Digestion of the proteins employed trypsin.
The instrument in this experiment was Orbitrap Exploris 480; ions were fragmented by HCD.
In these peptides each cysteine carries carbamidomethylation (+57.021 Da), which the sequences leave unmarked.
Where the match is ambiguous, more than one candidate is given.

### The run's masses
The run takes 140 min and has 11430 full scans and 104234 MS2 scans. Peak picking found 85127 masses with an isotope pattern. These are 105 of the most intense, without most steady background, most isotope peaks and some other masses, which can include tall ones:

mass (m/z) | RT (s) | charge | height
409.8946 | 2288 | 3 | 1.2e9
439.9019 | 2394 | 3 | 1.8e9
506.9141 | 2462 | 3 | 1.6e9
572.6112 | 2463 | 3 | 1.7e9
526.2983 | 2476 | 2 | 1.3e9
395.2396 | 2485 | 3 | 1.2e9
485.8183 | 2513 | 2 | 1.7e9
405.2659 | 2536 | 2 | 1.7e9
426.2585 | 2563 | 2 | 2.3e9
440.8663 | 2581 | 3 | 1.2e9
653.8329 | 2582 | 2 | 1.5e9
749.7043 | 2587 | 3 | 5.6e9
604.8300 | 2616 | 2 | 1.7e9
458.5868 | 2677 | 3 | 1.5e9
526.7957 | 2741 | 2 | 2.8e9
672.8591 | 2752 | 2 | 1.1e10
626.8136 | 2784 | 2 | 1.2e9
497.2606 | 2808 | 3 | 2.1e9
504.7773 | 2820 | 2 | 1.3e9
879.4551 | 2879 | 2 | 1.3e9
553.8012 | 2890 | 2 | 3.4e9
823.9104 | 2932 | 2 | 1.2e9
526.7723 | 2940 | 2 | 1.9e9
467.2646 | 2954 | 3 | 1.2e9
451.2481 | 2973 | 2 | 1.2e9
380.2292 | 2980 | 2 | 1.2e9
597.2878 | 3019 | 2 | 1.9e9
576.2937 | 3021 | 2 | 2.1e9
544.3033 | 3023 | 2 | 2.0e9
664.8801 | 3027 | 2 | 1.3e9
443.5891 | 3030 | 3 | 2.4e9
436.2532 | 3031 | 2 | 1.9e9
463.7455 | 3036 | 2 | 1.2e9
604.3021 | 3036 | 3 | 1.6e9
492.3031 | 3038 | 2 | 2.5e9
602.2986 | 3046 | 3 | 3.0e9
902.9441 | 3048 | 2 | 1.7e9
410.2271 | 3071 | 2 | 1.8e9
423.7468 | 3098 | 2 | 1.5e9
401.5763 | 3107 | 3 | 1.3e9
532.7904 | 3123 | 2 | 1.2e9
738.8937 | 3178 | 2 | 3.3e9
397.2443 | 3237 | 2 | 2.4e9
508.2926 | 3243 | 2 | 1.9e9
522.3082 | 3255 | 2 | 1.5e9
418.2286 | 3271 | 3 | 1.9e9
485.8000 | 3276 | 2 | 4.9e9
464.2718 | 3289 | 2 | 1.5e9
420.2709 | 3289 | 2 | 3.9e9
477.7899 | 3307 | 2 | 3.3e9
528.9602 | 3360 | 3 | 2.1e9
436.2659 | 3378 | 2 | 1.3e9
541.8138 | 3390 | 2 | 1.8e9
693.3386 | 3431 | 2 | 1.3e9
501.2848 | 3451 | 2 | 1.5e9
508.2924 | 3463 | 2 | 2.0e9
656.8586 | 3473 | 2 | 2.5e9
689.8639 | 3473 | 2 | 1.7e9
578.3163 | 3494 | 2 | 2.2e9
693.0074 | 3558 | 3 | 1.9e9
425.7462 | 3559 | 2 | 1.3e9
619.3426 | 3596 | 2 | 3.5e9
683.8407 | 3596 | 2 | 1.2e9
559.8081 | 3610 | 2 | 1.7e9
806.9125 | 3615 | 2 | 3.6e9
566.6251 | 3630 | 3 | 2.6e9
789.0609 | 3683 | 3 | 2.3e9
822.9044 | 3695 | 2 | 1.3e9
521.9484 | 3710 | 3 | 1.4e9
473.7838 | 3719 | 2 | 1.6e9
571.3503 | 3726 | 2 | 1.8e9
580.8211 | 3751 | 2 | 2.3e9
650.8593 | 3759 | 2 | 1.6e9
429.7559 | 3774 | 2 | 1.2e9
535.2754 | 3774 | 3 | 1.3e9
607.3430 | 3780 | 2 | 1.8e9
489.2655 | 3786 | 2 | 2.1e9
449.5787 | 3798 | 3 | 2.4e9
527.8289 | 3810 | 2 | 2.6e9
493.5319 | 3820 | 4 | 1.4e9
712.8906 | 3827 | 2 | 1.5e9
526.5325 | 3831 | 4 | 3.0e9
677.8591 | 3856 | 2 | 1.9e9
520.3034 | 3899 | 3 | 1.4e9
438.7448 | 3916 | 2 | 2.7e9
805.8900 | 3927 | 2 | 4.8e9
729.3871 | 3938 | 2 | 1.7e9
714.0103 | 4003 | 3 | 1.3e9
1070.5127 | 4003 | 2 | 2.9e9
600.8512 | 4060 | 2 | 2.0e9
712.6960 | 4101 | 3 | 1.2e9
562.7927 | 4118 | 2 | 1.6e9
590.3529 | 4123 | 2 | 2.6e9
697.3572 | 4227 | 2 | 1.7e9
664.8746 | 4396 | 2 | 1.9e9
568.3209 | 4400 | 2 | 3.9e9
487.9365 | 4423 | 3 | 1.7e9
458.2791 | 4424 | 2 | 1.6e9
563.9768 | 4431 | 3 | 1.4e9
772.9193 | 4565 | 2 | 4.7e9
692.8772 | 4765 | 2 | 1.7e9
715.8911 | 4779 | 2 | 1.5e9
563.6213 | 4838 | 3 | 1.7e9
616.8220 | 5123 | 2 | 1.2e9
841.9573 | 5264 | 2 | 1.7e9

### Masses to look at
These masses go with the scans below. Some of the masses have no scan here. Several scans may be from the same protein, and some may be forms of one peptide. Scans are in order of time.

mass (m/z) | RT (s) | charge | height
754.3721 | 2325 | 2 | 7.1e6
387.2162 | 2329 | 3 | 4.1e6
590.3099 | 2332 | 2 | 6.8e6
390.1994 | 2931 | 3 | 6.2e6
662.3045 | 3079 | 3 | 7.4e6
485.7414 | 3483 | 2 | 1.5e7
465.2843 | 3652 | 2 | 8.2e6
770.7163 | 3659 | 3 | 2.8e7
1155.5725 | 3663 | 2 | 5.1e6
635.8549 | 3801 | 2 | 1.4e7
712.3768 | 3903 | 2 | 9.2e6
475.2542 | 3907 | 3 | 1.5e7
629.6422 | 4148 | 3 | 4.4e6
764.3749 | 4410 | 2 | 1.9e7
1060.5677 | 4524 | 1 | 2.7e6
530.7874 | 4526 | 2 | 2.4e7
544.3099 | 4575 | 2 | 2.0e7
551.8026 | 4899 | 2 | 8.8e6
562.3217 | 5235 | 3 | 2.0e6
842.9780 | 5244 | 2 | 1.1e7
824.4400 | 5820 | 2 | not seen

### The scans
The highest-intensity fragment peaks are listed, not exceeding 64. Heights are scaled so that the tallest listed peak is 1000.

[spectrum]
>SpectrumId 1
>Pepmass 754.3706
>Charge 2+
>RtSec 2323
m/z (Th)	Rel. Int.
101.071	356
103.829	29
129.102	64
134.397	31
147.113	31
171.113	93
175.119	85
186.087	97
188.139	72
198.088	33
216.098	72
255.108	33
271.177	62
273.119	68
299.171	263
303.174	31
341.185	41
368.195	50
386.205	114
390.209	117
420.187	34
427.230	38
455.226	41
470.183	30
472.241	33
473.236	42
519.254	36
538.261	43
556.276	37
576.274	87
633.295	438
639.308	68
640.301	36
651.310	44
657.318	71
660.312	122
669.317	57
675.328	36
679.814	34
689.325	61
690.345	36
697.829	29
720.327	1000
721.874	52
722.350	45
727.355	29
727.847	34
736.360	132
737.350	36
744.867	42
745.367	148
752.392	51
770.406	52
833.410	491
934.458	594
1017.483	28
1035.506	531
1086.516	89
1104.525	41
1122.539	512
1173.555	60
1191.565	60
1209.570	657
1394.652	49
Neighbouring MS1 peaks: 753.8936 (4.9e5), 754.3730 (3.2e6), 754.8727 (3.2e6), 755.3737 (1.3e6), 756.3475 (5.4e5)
Likeliest peptide: LGQSSTTLSGGESQR - firm, 99%
Source protein: UvrABC system protein A (uvrA_2, A0A6N2U9Z4, Bacteroides intestinalis)
Assigned peaks: y7 (720.33) | y12 (1209.57) | y9 (934.46) | y10 (1035.51) | y11 (1122.54) | y8 (833.41) | y6 (633.30) | immonium Q (101.07) | b3 (299.17) | prec-18^2 (745.37) | y13-18^2 (660.31) | y3 (390.21) | b4 (386.21) | int. GQ (186.09) | b2 (171.11) | y5 (576.27) | y1 (175.12) | int. QS (216.10) | b7-18 (657.32) | int. GQS (273.12) | a3 (271.18) | y12-18 (1191.57) | y13^2 (669.32) | b8-18 (770.41) | b4-18 (368.20) | y14 (1394.65) | b5 (473.24) | b5-18 (455.23) | y11-18 (1104.53) | b6-18 (556.28) | y4 (519.25) | b7 (675.33) | int. GQS-18 (255.11) | int. QS-18 (198.09) | y2 (303.17) | y14^2 (697.83)

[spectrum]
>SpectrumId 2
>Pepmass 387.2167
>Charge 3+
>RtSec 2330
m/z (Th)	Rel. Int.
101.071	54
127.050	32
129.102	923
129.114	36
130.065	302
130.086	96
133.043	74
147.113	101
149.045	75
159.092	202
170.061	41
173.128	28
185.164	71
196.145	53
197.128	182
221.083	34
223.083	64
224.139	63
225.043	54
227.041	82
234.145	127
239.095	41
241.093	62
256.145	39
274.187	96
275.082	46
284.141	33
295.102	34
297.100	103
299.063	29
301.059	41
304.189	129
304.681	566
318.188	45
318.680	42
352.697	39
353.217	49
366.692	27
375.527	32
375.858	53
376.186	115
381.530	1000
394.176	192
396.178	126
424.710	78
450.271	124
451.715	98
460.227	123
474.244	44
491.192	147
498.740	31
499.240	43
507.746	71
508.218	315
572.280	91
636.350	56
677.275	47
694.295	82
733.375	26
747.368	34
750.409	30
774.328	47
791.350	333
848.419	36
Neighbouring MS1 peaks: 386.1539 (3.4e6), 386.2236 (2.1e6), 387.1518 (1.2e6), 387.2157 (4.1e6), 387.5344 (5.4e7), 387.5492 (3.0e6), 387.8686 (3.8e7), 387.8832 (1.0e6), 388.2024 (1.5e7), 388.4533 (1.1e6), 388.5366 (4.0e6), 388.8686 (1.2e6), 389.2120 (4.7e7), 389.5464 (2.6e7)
Likeliest peptide: LVVTDKDDVR - good, 90%
Source protein: UvrABC system protein A (uvrA_2, A0A6N2U9Z4, Bacteroides intestinalis)
Assigned peaks: y2 (274.19) | y7^2 (424.71) | a2 (185.16) | y8^2 (474.24) | y7 (848.42) | immonium R (129.11) | y6 (747.37)
Looks chimeric with: QLKPWNCSK [z=3] - y1 (147.11) | y2 (234.15) | y3 (394.18) | y4 (508.22) | y5 (694.30) | y6 (791.35)

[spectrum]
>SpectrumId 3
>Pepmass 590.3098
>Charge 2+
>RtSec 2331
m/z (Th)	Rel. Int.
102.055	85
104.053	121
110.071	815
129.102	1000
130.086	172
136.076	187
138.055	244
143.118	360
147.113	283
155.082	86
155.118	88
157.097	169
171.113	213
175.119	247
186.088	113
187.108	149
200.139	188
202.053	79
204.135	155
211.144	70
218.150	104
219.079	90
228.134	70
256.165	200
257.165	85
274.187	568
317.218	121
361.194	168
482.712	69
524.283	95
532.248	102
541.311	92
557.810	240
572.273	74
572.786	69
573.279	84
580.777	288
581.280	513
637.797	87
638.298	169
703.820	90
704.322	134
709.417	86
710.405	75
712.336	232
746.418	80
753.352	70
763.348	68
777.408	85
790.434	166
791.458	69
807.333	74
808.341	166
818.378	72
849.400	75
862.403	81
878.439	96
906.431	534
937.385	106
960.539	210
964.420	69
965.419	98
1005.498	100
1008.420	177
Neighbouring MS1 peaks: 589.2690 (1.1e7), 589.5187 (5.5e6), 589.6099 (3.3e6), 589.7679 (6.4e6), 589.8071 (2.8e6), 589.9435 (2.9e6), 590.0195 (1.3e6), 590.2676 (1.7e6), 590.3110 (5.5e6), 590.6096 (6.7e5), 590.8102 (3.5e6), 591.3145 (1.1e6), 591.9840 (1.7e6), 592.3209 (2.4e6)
Likeliest peptide: AM[Oxidation]GITKEDIGK at M+1 - fair, 80%
Source protein: Isoleucine--tRNA ligase (ileS, A0A6N2TT18, Bacteroides intestinalis), if the peptide is right
Assigned peaks: y1-18 (129.10) | y1 (147.11) | prec-64^2 (557.81) | y9 (960.54) | y1-17 (130.09) | y7 (790.43) | y2 (204.14) | y2-17 (187.11) | y3 (317.22) | immonium M (104.05) | b2 (219.08) | b2-64 (155.08) | immonium E (102.06) | b8 (862.40)

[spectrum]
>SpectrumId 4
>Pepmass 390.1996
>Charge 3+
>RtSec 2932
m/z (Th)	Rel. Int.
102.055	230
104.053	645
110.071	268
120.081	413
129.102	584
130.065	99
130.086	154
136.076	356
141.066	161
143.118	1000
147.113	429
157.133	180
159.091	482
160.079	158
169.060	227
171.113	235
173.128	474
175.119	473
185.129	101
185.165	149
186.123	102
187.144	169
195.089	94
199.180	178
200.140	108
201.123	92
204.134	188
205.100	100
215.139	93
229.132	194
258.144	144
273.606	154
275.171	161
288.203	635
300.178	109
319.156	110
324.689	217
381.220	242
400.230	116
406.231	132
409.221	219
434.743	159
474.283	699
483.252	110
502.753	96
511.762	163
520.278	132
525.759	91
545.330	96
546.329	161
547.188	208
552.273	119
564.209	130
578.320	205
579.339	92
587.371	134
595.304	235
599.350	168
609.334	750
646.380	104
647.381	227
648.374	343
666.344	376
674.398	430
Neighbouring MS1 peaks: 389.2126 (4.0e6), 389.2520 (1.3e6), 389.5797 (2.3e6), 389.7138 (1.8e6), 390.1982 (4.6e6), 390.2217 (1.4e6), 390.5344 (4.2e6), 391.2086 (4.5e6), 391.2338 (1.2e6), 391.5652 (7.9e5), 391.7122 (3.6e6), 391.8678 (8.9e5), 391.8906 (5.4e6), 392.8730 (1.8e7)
Likeliest peptide: EGNGHSLWLR - firm, 99%
Source protein: UvrABC system protein A (uvrA_2, A0A6N2U9Z4, Bacteroides intestinalis)
Assigned peaks: y3 (474.28) | y2 (288.20) | immonium W (159.09) | y1 (175.12) | y5 (674.40) | immonium H (110.07) | a1 (102.06) | b2-18 (169.06) | y3-17^2 (229.13) | y9-17^2 (511.76) | y7^2 (434.74) | y4 (587.37) | y6^2 (406.23) | y9^2 (520.28) | y8-17^2 (483.25)

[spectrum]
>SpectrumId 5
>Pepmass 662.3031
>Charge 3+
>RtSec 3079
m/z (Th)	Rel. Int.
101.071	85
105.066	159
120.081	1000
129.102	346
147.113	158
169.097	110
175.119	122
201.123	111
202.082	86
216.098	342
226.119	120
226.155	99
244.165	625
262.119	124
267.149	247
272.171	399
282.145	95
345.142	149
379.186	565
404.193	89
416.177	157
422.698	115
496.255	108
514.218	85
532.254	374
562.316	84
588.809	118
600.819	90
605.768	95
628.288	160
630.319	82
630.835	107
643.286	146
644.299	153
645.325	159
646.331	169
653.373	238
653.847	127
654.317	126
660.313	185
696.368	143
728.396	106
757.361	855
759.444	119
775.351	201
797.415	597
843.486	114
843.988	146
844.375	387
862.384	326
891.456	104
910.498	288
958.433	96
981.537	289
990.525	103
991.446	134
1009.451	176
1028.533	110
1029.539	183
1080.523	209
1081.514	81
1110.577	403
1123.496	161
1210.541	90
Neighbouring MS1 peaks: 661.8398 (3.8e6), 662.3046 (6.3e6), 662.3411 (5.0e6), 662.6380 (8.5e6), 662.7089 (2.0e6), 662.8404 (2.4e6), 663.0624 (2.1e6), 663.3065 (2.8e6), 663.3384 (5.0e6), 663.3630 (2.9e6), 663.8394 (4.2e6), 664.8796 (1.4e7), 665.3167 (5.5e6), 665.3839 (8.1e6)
Likeliest peptide: EPAPHNFSFNSPQGACPK - firm, 99%
Source protein: UvrABC system protein A (uvrA_2, A0A6N2U9Z4, Bacteroides intestinalis)
Assigned peaks: immonium F (120.08) | y7 (757.36) | y2 (244.17) | y7^2 (379.19) | y15^2 (844.38) | b5 (532.25) | y1-18 (129.10) | b8-18 (862.38) | b7-18 (775.35) | y6 (660.31) | b9-18 (1009.45) | b10-18 (1123.50) | b6-18 (628.29) | y1 (147.11) | y6-17 (643.29) | int. NF (262.12) | int. PQ (226.12) | y8^2 (422.70) | int. PA (169.10) | y2-18 (226.16) | y9 (958.43) | b11-18^2 (605.77) | b11-18 (1210.54) | y3 (404.19) | int. NS (202.08) | immonium Q (101.07)

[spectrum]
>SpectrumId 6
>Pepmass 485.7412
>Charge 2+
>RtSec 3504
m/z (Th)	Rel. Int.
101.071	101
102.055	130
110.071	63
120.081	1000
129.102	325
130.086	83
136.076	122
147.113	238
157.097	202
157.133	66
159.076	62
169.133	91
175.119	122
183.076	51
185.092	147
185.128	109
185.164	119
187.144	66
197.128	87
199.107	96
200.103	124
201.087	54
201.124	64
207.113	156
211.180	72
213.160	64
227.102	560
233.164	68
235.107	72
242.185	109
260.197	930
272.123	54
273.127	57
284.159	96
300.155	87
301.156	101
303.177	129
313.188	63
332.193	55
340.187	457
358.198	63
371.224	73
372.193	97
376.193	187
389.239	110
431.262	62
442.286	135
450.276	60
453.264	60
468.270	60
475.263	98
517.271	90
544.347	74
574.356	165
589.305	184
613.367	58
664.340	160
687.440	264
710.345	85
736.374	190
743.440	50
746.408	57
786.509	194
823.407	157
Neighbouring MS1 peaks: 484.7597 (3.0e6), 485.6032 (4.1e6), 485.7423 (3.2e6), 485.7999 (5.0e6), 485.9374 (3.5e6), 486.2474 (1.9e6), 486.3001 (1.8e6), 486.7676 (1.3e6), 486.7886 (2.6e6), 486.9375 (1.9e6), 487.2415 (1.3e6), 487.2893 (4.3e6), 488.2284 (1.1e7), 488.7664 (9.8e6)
Likeliest peptide: FSFNVSGGR - firm, 99%
Source protein: UvrABC system protein A (uvrA_2, A0A6N2U9Z4, Bacteroides intestinalis)
Assigned peaks: immonium F (120.08) | y7 (736.37) | y4 (376.19) | y6 (589.31) | y8 (823.41) | a2 (207.11) | y1 (175.12) | y5 (475.26) | b2 (235.11)
Looks chimeric with: AQLAQAEAQLVNAK [z=3] - y1 (147.11) | b2 (200.10) | b3 (313.19) | y3 (332.19) | y4 (431.26) | y5 (544.35) | y7 (743.44)

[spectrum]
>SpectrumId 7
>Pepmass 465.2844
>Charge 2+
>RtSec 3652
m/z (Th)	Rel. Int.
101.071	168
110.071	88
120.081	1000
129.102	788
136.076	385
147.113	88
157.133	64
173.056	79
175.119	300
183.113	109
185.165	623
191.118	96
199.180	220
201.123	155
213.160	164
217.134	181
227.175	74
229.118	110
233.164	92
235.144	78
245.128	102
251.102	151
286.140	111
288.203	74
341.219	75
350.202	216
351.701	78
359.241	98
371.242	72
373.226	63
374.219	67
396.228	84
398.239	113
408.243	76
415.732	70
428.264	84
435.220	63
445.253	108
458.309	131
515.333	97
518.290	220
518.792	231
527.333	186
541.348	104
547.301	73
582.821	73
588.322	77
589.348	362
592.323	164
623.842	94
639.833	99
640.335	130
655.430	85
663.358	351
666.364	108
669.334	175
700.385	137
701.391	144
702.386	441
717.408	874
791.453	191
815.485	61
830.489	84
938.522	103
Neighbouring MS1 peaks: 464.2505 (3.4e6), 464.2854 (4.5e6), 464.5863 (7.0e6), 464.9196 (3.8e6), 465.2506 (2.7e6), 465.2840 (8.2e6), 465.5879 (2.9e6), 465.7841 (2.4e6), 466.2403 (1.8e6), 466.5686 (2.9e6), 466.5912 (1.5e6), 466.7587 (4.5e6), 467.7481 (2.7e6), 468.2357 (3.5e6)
Likeliest peptide: VIQMVAIR - firm, 99%
Source protein: Uncharacterized protein (EAJ06_14855, A0A4Q5HCF2, Bacteroides intestinalis)
Assigned peaks: y6 (717.41) | a2 (185.17) | y5 (589.35) | y1 (175.12) | immonium Q (101.07) | b2 (213.16) | y6-17 (700.39) | y4 (458.31) | y3 (359.24) | y7 (830.49) | b3 (341.22) | y2 (288.20)
Looks chimeric with: LDGAPFKAFAAQR [z=3] - b2 (229.12) | b3 (286.14) | y4 (445.25) | y5 (592.32) | y6 (663.36) | y7 (791.45) | y8 (938.52)

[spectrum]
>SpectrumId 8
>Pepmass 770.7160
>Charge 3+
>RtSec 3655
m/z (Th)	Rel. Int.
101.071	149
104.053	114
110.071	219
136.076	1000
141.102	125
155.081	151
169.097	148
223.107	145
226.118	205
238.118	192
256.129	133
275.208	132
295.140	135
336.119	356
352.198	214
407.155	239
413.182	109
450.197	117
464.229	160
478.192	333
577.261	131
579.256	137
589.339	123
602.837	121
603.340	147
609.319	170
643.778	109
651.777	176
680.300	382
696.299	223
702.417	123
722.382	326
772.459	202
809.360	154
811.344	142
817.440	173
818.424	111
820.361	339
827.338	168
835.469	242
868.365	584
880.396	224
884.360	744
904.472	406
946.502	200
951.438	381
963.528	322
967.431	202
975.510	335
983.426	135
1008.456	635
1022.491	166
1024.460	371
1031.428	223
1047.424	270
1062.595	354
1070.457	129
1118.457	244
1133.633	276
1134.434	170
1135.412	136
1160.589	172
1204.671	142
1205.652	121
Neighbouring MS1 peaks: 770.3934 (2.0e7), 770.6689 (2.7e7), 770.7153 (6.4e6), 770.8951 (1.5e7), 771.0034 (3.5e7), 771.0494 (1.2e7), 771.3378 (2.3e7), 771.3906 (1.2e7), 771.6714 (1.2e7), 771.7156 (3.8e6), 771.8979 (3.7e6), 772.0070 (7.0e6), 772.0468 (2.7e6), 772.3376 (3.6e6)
Likeliest peptide: VMIHQPMGGAQGQASDIEITAR - good, 90%
Source protein: ATP-dependent Clp protease proteolytic subunit (clpP, A0A139LTP7, Bacteroides intestinalis)
Assigned peaks: y8 (904.47) | y9 (975.51) | immonium H (110.07) | y7 (817.44) | y11 (1160.59) | b5 (609.32) | b10 (1022.49) | immonium Q (101.07) | y6 (702.42) | immonium M (104.05)
Looks chimeric with: DGYAAVQLGFQDKK [z=2] - y2 (275.21) | b3 (336.12) | b4 (407.16) | b5 (478.19) | b6 (577.26) | y6 (722.38) | y7 (835.47) | y8 (963.53) | y9 (1062.60) | y10 (1133.63) | y11 (1204.67)

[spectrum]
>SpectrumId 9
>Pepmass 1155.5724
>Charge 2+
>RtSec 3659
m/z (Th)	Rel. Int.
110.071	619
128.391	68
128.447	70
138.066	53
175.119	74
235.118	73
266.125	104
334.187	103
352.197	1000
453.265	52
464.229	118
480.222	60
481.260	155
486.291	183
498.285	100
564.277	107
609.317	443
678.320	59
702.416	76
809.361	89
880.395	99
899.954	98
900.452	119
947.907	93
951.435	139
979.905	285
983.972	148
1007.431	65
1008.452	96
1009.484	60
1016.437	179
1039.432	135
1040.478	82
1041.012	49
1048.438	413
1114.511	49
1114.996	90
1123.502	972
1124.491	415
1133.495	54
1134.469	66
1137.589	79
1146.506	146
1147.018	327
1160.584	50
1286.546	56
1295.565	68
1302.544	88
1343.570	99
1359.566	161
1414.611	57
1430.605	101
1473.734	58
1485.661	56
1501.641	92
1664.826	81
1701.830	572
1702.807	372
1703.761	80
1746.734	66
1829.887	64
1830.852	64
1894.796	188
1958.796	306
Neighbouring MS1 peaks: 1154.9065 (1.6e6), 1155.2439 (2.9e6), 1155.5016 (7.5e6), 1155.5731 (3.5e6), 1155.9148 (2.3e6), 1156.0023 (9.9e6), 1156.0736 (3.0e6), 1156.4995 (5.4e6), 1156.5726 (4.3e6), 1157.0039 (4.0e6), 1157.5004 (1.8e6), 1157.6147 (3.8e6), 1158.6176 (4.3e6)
The same neutral mass as scan 8, at another charge and at about the same time. Recurring here: scan 8's b5, y6 and y11.
Likeliest peptide: VMIHQPMGGAQGQASDIEITAR - good, 90%
Source protein: ATP-dependent Clp protease proteolytic subunit (clpP, A0A139LTP7, Bacteroides intestinalis)
Assigned peaks: immonium H (110.07) | y17 (1701.83) | b5 (609.32) | b4 (481.26) | y19^2 (983.97) | y6 (702.42) | y1 (175.12) | y18 (1829.89) | y15 (1473.73) | a4 (453.27) | y11 (1160.58)
Looks chimeric with: TLHPDNMAAGPASYGM[Oxidation]TDTMGR [z=2] - b3 (352.20) | y4 (464.23) | b5 (564.28) | b6 (678.32) | b7 (809.36) | b8 (880.40) | b9 (951.44) | b10 (1008.45) | y12 (1302.54) | y13 (1359.57) | y14 (1430.61) | y15 (1501.64) | y17 (1746.73) | y19 (1958.80)

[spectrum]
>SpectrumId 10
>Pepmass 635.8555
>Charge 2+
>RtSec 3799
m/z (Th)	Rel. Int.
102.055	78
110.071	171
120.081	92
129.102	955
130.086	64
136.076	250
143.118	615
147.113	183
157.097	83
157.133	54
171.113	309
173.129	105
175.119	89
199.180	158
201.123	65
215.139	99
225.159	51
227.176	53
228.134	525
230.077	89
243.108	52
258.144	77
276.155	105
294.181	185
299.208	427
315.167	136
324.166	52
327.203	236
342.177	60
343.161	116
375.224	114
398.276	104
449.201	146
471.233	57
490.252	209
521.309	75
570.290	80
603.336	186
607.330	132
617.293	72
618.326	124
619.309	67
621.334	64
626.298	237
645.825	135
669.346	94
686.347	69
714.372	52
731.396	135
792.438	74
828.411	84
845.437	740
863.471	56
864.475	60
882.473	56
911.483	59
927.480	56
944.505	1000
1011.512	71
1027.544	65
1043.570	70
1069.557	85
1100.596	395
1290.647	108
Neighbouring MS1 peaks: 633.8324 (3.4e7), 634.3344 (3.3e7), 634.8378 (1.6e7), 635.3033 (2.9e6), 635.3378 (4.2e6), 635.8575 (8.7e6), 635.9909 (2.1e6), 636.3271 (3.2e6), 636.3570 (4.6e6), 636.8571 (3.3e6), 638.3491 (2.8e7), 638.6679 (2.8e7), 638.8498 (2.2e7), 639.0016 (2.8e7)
Likeliest peptide: GLGVVNQIDVEK - firm, 99%
Source protein: UvrABC system protein A (uvrA_2, A0A6N2U9Z4, Bacteroides intestinalis)
Assigned peaks: y8 (944.51) | y1-18 (129.10) | y7 (845.44) | a2 (143.12) | b3 (228.13) | a4 (299.21) | y10 (1100.60) | b2 (171.11) | b4 (327.20) | y4 (490.25) | y5 (603.34) | y1 (147.11) | y6 (731.40) | y3 (375.22) | y2 (276.16) | y7-17 (828.41) | int. GV (157.10) | immonium E (102.06) | y2-18 (258.14) | y9 (1043.57) | y1-17 (130.09) | int. VNQ (342.18) | y8-17 (927.48) | y6-17 (714.37) | int. NQ (243.11)

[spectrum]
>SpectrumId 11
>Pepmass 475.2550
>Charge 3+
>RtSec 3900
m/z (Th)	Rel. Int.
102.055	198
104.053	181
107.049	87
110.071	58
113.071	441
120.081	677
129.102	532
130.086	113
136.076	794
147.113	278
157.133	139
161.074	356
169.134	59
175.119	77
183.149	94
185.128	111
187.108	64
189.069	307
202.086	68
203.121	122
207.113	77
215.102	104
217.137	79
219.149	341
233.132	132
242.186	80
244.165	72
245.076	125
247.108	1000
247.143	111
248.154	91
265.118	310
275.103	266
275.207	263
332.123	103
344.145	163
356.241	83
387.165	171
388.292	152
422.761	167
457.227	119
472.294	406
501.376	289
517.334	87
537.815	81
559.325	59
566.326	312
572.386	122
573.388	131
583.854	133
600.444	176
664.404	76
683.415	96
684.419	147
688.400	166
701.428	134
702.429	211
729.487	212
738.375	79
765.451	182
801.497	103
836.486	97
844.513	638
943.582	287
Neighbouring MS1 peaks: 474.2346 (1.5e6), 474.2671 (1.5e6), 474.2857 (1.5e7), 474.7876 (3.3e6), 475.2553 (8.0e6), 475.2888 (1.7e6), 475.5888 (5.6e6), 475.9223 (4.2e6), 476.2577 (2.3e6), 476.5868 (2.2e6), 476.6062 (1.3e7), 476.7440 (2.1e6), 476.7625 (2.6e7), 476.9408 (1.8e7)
Likeliest peptide: EYGMVDEVLIKK - firm, 99%
Source protein: ATP-dependent Clp protease proteolytic subunit (clpP, A0A139LTP7, Bacteroides intestinalis)
Assigned peaks: immonium Y (136.08) | y7 (844.51) | y1-18 (129.10) | y8^2 (472.29) | int. GM-28 (161.07) | y10^2 (566.33) | a2 (265.12) | int. GM (189.07) | y4 (501.38) | y8 (943.58) | y1 (147.11) | b2-18 (275.10) | y2 (275.21) | y6 (729.49) | a1 (102.06) | immonium M (104.05) | y5 (600.44) | y7^2 (422.76) | int. VDE (344.15) | y3 (388.29) | int. DE (245.08) | int. DEVL (457.23) | y1-17 (130.09) | int. VD (215.10) | b3-18 (332.12) | y6-18^2 (356.24) | y9^2 (537.82) | int. IK (242.19) | int. VD-28 (187.11)

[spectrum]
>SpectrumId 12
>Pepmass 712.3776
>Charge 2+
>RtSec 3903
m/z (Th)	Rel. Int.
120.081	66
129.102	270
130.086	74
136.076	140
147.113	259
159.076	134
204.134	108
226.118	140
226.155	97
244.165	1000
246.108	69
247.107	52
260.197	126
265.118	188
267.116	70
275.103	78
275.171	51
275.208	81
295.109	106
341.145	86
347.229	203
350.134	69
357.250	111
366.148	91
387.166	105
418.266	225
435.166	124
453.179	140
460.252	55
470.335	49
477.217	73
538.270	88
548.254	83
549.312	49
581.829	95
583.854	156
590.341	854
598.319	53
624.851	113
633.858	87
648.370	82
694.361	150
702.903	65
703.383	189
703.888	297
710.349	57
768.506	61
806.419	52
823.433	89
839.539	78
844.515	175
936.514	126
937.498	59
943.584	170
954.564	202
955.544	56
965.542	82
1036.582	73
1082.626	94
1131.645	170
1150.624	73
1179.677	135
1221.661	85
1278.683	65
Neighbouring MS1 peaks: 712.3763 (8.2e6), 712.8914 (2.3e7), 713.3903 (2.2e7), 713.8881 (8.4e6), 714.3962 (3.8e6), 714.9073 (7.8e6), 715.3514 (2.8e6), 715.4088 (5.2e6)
Same neutral mass as scan 11, at another charge and at about the same time. The peaks in common include that scan's y1, y2, y7 and y8.
Likeliest peptide: EYGMVDEVLIKK - firm, 99%
Source protein: ATP-dependent Clp protease proteolytic subunit (clpP, A0A139LTP7, Bacteroides intestinalis)
Assigned peaks: y1-18 (129.10) | y1 (147.11) | a2 (265.12) | y7 (844.52) | y10 (1131.65) | y8 (943.58) | immonium Y (136.08) | y2 (275.21) | b2-18 (275.10) | y1-17 (130.09) | b3 (350.13)
Looks chimeric with: TGSPQDANAILIPK [z=2] - b2 (159.08) | y2 (244.17) | b3 (246.11) | y3 (357.25) | y4 (470.34) | y8 (839.54) | y9 (954.56) | y10 (1082.63) | y11 (1179.68)

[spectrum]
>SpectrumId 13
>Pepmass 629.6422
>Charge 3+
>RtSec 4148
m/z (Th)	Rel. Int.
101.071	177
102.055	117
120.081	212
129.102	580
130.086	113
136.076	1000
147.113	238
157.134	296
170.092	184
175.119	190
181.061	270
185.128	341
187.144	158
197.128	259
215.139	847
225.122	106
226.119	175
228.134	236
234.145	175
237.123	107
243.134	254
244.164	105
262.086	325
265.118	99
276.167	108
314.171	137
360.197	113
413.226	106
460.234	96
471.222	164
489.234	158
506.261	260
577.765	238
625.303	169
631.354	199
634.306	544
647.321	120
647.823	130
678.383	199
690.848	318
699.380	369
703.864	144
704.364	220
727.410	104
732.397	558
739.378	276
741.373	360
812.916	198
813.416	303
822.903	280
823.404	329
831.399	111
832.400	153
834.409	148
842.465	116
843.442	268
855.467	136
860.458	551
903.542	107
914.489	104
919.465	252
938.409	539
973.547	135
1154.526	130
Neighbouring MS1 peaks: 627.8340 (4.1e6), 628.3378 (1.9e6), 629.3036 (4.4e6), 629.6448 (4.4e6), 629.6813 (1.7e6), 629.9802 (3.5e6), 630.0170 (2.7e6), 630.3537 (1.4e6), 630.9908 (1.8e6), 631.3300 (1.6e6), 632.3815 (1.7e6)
Likeliest peptide: ELYTIIADHSHTPFDK - good, 90%
Source protein: ATP-dependent Clp protease proteolytic subunit (clpP, A0A139LTP7, Bacteroides intestinalis)
Assigned peaks: immonium Y (136.08) | a2 (215.14) | y1-18 (129.10) | y11^2 (634.31) | y13^2 (741.37) | y14^2 iso1 (823.40) | y12^2 (690.85) | y14^2 (822.90) | y4 (506.26) | b2 (243.13) | y10^2 (577.77) | y1 (147.11) | immonium F (120.08) | y11-18^2 (625.30) | b4-18 (489.23) | y10 (1154.53) | a1 (102.06) | y1-17 (130.09) | y7 (831.40) | b2-18 (225.12)

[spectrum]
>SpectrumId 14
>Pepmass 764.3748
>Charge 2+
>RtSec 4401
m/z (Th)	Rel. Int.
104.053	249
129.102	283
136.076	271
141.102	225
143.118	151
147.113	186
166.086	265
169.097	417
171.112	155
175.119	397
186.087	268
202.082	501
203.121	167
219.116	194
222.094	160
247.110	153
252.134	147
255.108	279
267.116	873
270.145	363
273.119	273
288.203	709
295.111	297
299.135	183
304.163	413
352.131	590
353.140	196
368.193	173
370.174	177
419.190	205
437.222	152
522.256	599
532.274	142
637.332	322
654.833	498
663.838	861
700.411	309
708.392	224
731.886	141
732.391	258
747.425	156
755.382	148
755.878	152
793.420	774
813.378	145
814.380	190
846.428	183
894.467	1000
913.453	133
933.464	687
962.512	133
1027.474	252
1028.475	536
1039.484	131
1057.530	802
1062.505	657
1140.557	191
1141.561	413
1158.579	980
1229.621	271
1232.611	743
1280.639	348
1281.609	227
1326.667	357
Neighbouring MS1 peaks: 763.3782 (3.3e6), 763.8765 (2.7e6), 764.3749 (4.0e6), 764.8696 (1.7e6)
Likeliest peptide: SNPATYTGVFSDIR - firm, 99%
Source protein: UvrABC system protein A (uvrA_2, A0A6N2U9Z4, Bacteroides intestinalis)
Assigned peaks: y8 (894.47) | y10 (1158.58) | y12^2 (663.84) | y9 (1057.53) | y7 (793.42) | y2 (288.20) | b2 (202.08) | y12-18^2 (654.83) | int. PA (169.10) | y10-17 (1141.56) | y1 (175.12) | int. PAT (270.15) | y12 (1326.67) | y5 (637.33) | immonium Y (136.08) | y11 (1229.62) | int. PA-28 (141.10) | b3 (299.14) | b4 (370.17) | int. PAT-18 (252.13)

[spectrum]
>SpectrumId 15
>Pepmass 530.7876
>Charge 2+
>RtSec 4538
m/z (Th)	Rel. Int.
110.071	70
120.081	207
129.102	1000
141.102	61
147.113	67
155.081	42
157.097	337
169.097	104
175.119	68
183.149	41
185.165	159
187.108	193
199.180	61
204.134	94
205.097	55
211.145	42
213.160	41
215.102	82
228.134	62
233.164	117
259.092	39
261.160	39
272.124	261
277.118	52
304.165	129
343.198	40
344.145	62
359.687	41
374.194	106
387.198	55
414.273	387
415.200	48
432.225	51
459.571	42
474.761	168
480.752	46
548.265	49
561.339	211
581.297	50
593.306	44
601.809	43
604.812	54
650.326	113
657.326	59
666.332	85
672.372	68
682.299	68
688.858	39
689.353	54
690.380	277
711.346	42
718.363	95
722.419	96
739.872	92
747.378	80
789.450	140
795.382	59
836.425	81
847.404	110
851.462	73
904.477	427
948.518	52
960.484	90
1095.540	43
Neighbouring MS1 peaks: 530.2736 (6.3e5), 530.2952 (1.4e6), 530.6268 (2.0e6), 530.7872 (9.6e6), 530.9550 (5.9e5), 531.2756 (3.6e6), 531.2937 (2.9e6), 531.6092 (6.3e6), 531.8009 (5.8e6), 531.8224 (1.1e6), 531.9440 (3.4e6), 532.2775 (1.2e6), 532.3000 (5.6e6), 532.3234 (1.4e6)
Likeliest peptide: GVDVEFPLGK - firm, 99%
Source protein: UvrABC system protein A (uvrA_2, A0A6N2U9Z4, Bacteroides intestinalis)
Assigned peaks: a2 (129.10) | y8 (904.48) | y4 (414.27) | b2 (157.10) | y6 (690.38) | b3 (272.12) | y5 (561.34) | immonium F (120.08) | y2-17 (187.11) | y7 (789.45) | y2 (204.13) | int. VD (215.10) | y6-18 (672.37) | y1 (147.11) | int. DVE (344.15) | int. EF (277.12) | int. PL (211.15) | int. PL-28 (183.15)

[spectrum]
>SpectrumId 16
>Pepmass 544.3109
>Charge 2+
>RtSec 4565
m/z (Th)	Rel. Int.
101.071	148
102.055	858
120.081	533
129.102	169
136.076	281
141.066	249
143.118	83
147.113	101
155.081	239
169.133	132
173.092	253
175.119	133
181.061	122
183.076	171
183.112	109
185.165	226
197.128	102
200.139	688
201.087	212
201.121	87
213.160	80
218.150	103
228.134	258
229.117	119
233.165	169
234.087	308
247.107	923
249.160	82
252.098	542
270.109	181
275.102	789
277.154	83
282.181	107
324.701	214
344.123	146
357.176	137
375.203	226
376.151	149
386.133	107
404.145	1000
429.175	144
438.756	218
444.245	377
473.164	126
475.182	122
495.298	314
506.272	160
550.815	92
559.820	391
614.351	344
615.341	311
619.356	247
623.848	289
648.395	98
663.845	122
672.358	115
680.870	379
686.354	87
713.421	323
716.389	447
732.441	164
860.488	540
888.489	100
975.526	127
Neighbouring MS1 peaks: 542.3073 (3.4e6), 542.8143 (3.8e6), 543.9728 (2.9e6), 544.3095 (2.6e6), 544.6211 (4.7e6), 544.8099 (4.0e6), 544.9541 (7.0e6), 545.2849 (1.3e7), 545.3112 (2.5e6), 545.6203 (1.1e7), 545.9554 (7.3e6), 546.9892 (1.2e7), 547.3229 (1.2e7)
Likeliest peptide: NLFVGLPEAK - firm, 99%
Source protein: UvrABC system protein A (uvrA_2, A0A6N2U9Z4, Bacteroides intestinalis)
Assigned peaks: immonium E (102.06) | a2 (200.14) | y8 (860.49) | immonium F (120.08) | y4 (444.25) | y6 (614.35) | y7 (713.42) | b2 (228.13) | b3 (375.20) | y1-18 (129.10) | y2 (218.15) | y1 (147.11) | y2-17 (201.12)
Looks chimeric with: IDQIISPFR [z=2] - y1 (175.12) | b2 (229.12) | b3 (357.18) | y4 (506.27) | y5 (619.36) | y6 (732.44) | y8 (975.53)

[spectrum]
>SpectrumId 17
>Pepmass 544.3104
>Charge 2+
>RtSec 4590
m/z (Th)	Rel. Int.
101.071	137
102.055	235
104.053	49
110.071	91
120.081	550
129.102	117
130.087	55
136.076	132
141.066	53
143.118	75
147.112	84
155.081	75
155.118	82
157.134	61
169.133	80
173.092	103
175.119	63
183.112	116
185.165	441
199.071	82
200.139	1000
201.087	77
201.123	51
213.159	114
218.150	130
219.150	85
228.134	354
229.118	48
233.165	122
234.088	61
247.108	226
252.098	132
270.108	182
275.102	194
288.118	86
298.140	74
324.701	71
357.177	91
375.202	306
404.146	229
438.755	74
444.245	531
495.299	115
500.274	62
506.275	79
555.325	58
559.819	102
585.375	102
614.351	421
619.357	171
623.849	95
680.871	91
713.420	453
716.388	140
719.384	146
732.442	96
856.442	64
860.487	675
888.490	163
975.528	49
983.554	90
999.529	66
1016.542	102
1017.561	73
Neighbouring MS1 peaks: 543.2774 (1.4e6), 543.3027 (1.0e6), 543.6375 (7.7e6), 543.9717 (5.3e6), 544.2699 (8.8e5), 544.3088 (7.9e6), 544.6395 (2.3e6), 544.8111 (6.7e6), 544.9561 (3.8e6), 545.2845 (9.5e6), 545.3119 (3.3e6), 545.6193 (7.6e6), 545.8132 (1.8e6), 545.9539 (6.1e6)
Same precursor as scan 16 and at about the same time. Shared peaks include scan 16's b2, b3, y1, y2, y4, y6, y7 and y8.
Likeliest peptide: NLFVGLPEAK - firm, 99%
Source protein: UvrABC system protein A (uvrA_2, A0A6N2U9Z4, Bacteroides intestinalis)
Assigned peaks: a2 (200.14) | y8 (860.49) | immonium F (120.08) | y4 (444.25) | y7 (713.42) | y6 (614.35) | b2 (228.13) | b3 (375.20) | immonium E (102.06) | y2 (218.15) | y1-18 (129.10) | int. EA-28 (173.09) | y1 (147.11) | int. EA (201.09) | int. PEA (298.14) | y1-17 (130.09) | y2-17 (201.12)

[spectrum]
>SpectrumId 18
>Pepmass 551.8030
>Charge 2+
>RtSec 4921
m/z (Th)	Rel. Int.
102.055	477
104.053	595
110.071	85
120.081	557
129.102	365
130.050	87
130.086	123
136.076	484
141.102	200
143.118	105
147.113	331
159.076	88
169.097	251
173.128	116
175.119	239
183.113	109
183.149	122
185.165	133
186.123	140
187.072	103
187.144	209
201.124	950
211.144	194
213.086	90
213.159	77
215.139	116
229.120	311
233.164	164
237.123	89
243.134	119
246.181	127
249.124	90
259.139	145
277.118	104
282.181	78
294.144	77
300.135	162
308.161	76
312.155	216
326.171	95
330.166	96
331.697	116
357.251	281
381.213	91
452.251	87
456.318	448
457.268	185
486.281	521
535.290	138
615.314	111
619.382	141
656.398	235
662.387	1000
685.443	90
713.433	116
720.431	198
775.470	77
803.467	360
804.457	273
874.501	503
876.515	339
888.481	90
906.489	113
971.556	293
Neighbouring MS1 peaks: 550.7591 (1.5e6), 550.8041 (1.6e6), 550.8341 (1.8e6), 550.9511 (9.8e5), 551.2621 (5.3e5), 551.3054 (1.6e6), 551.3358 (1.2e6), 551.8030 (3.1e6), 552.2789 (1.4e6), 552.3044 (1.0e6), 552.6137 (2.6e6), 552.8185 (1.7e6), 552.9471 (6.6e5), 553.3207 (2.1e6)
Likeliest peptide: MPAFGELPLK - firm, 99%
Source protein: Uncharacterized protein (EAJ06_14855, A0A4Q5HCF2, Bacteroides intestinalis)
Assigned peaks: immonium M (104.05) | immonium F (120.08) | y9^2 (486.28) | y8 (874.50) | immonium E (102.06) | y1-18 (129.10) | y7 (803.47) | y1 (147.11) | y9 (971.56) | y3 (357.25) | y6 (656.40) | b3 (300.14) | y1-17 (130.09) | int. PAFGEL (615.31)
Looks chimeric with: ETIEFEGETYPLVK [z=3] - y2 (246.18) | y4 (456.32) | y5 (619.38) | y6 (720.43) | y8 (906.49)

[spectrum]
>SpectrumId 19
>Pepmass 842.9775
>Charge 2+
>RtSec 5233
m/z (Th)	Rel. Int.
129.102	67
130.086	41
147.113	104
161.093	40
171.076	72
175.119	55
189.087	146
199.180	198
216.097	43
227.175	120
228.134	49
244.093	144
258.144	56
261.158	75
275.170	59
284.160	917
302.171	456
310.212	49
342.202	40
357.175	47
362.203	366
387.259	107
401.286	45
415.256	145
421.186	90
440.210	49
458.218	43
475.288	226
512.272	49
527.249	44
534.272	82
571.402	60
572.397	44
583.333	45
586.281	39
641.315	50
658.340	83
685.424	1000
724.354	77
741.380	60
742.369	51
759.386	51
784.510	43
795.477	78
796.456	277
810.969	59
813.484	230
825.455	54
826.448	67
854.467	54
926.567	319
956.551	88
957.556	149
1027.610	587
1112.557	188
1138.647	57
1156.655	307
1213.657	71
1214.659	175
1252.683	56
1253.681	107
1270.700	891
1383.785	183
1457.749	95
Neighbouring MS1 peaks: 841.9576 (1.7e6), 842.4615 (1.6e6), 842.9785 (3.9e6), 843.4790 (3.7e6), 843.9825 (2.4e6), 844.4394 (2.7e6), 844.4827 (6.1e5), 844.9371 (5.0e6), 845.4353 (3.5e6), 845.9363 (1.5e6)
Likeliest peptide: STLINETLQPILSQK - firm, 99%
Source protein: UvrABC system protein A (uvrA_2, A0A6N2U9Z4, Bacteroides intestinalis)
Assigned peaks: y6 (685.42) | b3-18 (284.16) | y11 (1270.70) | y9 (1027.61) | b3 (302.17) | y3 (362.20) | y8 (926.57) | y10 (1156.66) | y7-17 (796.46) | y7 (813.48) | y4 (475.29) | y12 (1383.79) | b2 (189.09) | b4 (415.26) | int. NE (244.09) | a4 (387.26) | y11-17 (1253.68) | y1 (147.11) | b6 (658.34) | y7-18 (795.48) | b2-18 (171.08) | y1-18 (129.10) | b7-18 (741.38) | y2 (275.17) | y10-18 (1138.65) | y2-17 (258.14) | y11-18 (1252.68) | b8-18 (854.47) | b7 (759.39) | b7-17 (742.37) | b6-17 (641.32) | int. IN (228.13) | b5-17 (512.27) | int. INE (357.18) | int. SQ (216.10) | y1-17 (130.09) | a2 (161.09)
Looks chimeric with: LLDQGEAGDNVGLLLR [z=2] - y1 (175.12) | b2 (227.18) | b3 (342.20) | y3 (401.29) | y9 (956.55) | y12 (1213.66)

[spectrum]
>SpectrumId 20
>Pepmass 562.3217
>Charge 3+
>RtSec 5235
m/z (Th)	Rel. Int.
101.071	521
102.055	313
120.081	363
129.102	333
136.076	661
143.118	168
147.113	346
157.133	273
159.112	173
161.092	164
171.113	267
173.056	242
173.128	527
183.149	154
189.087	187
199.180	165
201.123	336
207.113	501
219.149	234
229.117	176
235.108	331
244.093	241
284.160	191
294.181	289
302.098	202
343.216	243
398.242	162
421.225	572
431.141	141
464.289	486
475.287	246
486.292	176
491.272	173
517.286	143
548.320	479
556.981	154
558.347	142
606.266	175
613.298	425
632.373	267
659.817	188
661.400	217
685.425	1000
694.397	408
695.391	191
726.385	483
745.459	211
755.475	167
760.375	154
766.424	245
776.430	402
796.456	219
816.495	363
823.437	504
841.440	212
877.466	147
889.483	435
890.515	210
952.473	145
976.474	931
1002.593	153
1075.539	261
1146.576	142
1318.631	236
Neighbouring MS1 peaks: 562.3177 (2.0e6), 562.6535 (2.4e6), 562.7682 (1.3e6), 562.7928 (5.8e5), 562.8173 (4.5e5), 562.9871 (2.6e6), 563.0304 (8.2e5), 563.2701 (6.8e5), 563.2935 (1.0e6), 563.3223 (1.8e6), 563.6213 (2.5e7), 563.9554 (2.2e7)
The same neutral mass as scan 19, at another charge and at about the same time. The peaks in common include that scan's b2, y1, y4 and y6.
Likeliest peptide: STLINETLQPILSQK - good, 90%
Source protein: UvrABC system protein A (uvrA_2, A0A6N2U9Z4, Bacteroides intestinalis)
Assigned peaks: y6 (685.43) | immonium Q (101.07) | y1 (147.11) | y1-18 (129.10) | immonium E (102.06) | y4 (475.29) | y6^2 (343.22) | y7-17 (796.46) | b3-18 (284.16) | b2 (189.09) | a2 (161.09) | y7-18^2 (398.24)
Looks chimeric with: QSQDLLSVAITDLRK [z=3] - y5 (632.37) | y6 (745.46) | y7 (816.50) | y9 (1002.59)

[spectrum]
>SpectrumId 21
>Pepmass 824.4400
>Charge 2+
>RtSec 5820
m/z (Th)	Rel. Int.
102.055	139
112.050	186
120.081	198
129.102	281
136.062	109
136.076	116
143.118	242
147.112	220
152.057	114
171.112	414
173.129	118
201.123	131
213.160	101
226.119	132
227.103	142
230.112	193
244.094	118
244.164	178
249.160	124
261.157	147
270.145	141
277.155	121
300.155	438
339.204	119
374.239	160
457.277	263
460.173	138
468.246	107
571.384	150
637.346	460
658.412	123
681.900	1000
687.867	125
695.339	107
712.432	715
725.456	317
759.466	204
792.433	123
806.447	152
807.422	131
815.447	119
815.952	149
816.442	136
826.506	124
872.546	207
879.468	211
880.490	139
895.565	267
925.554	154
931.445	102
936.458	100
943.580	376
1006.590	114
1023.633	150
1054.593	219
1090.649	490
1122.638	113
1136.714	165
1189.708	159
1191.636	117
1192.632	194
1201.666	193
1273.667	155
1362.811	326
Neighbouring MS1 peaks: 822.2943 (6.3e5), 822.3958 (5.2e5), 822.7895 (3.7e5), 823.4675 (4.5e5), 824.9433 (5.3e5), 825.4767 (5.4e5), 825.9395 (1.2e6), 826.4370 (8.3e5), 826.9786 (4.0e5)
Likeliest peptide: AVEFFENVPQILNK - firm, 99%
Source protein: UvrABC system protein A (uvrA_2, A0A6N2U9Z4, Bacteroides intestinalis)
Assigned peaks: y6 (712.43) | b3 (300.16) | b2 (171.11) | y1-18 (129.10) | a2 (143.12) | y1 (147.11) | y9 (1054.59) | immonium F (120.08) | y10 (1201.67) | y3 (374.24) | y8 (925.55) | prec-18^2 iso1 (815.95) | y2 (261.16) | immonium E (102.06) | int. PQI (339.20) | prec-18^2 (815.45) | b8 (936.46)

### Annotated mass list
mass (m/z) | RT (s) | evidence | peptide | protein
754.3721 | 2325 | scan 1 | LGQSSTTLSGGESQR | UvrABC system protein A (A0A6N2U9Z4)
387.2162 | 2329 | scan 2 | LVVTDKDDVR | UvrABC system protein A (A0A6N2U9Z4)
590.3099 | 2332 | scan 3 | AM[Oxidation]GITKEDIGK at M+1 (uncertain) | ileS, if the peptide is right
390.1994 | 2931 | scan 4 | EGNGHSLWLR | UvrABC system protein A (A0A6N2U9Z4)
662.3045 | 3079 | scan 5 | EPAPHNFSFNSPQGACPK | UvrABC system protein A (A0A6N2U9Z4)
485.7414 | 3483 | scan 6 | FSFNVSGGR | UvrABC system protein A (A0A6N2U9Z4)
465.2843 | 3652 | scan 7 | VIQMVAIR | Uncharacterized protein (A0A4Q5HCF2)
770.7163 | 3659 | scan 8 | VMIHQPMGGAQGQASDIEITAR | clpP
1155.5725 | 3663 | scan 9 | VMIHQPMGGAQGQASDIEITAR | clpP
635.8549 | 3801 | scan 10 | GLGVVNQIDVEK | UvrABC system protein A (A0A6N2U9Z4)
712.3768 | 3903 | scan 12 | EYGMVDEVLIKK | clpP
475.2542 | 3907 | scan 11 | EYGMVDEVLIKK | clpP
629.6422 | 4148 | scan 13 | ELYTIIADHSHTPFDK | clpP
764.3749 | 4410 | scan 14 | SNPATYTGVFSDIR | UvrABC system protein A (A0A6N2U9Z4)
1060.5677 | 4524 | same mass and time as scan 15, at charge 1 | GVDVEFPLGK | UvrABC system protein A (A0A6N2U9Z4)
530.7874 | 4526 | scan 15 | GVDVEFPLGK | UvrABC system protein A (A0A6N2U9Z4)
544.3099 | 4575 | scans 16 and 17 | NLFVGLPEAK | UvrABC system protein A (A0A6N2U9Z4)
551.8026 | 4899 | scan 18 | MPAFGELPLK | Uncharacterized protein (A0A4Q5HCF2)
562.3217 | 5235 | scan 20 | STLINETLQPILSQK | UvrABC system protein A (A0A6N2U9Z4)
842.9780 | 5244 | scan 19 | STLINETLQPILSQK | UvrABC system protein A (A0A6N2U9Z4)
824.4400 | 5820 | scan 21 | AVEFFENVPQILNK | UvrABC system protein A (A0A6N2U9Z4)

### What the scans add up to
- Scans 1, 2, 4, 5, 6, 10, 14, 15, 16, 17, 19, 20 and 21: 11 peptides of UvrABC system protein A (uvrA_2, A0A6N2U9Z4, Bacteroides intestinalis). These scans cover residues 211-220, 264-281, 284-295, 608-617, 626-635, 648-662, 699-722, 731-739, 796-809 and 823-837 of its 942 residues.
- Scans 7 and 18: 2 peptides of Uncharacterized protein (EAJ06_14855, A0A4Q5HCF2, Bacteroides intestinalis). These scans cover residues 54-61 and 76-85 of its 274 residues.
- Scans 8, 9, 11, 12 and 13: 3 peptides of ATP-dependent Clp protease proteolytic subunit (clpP, A0A139LTP7, Bacteroides intestinalis). These scans cover residues 147-168, 176-191 and 209-220 of its 220 residues.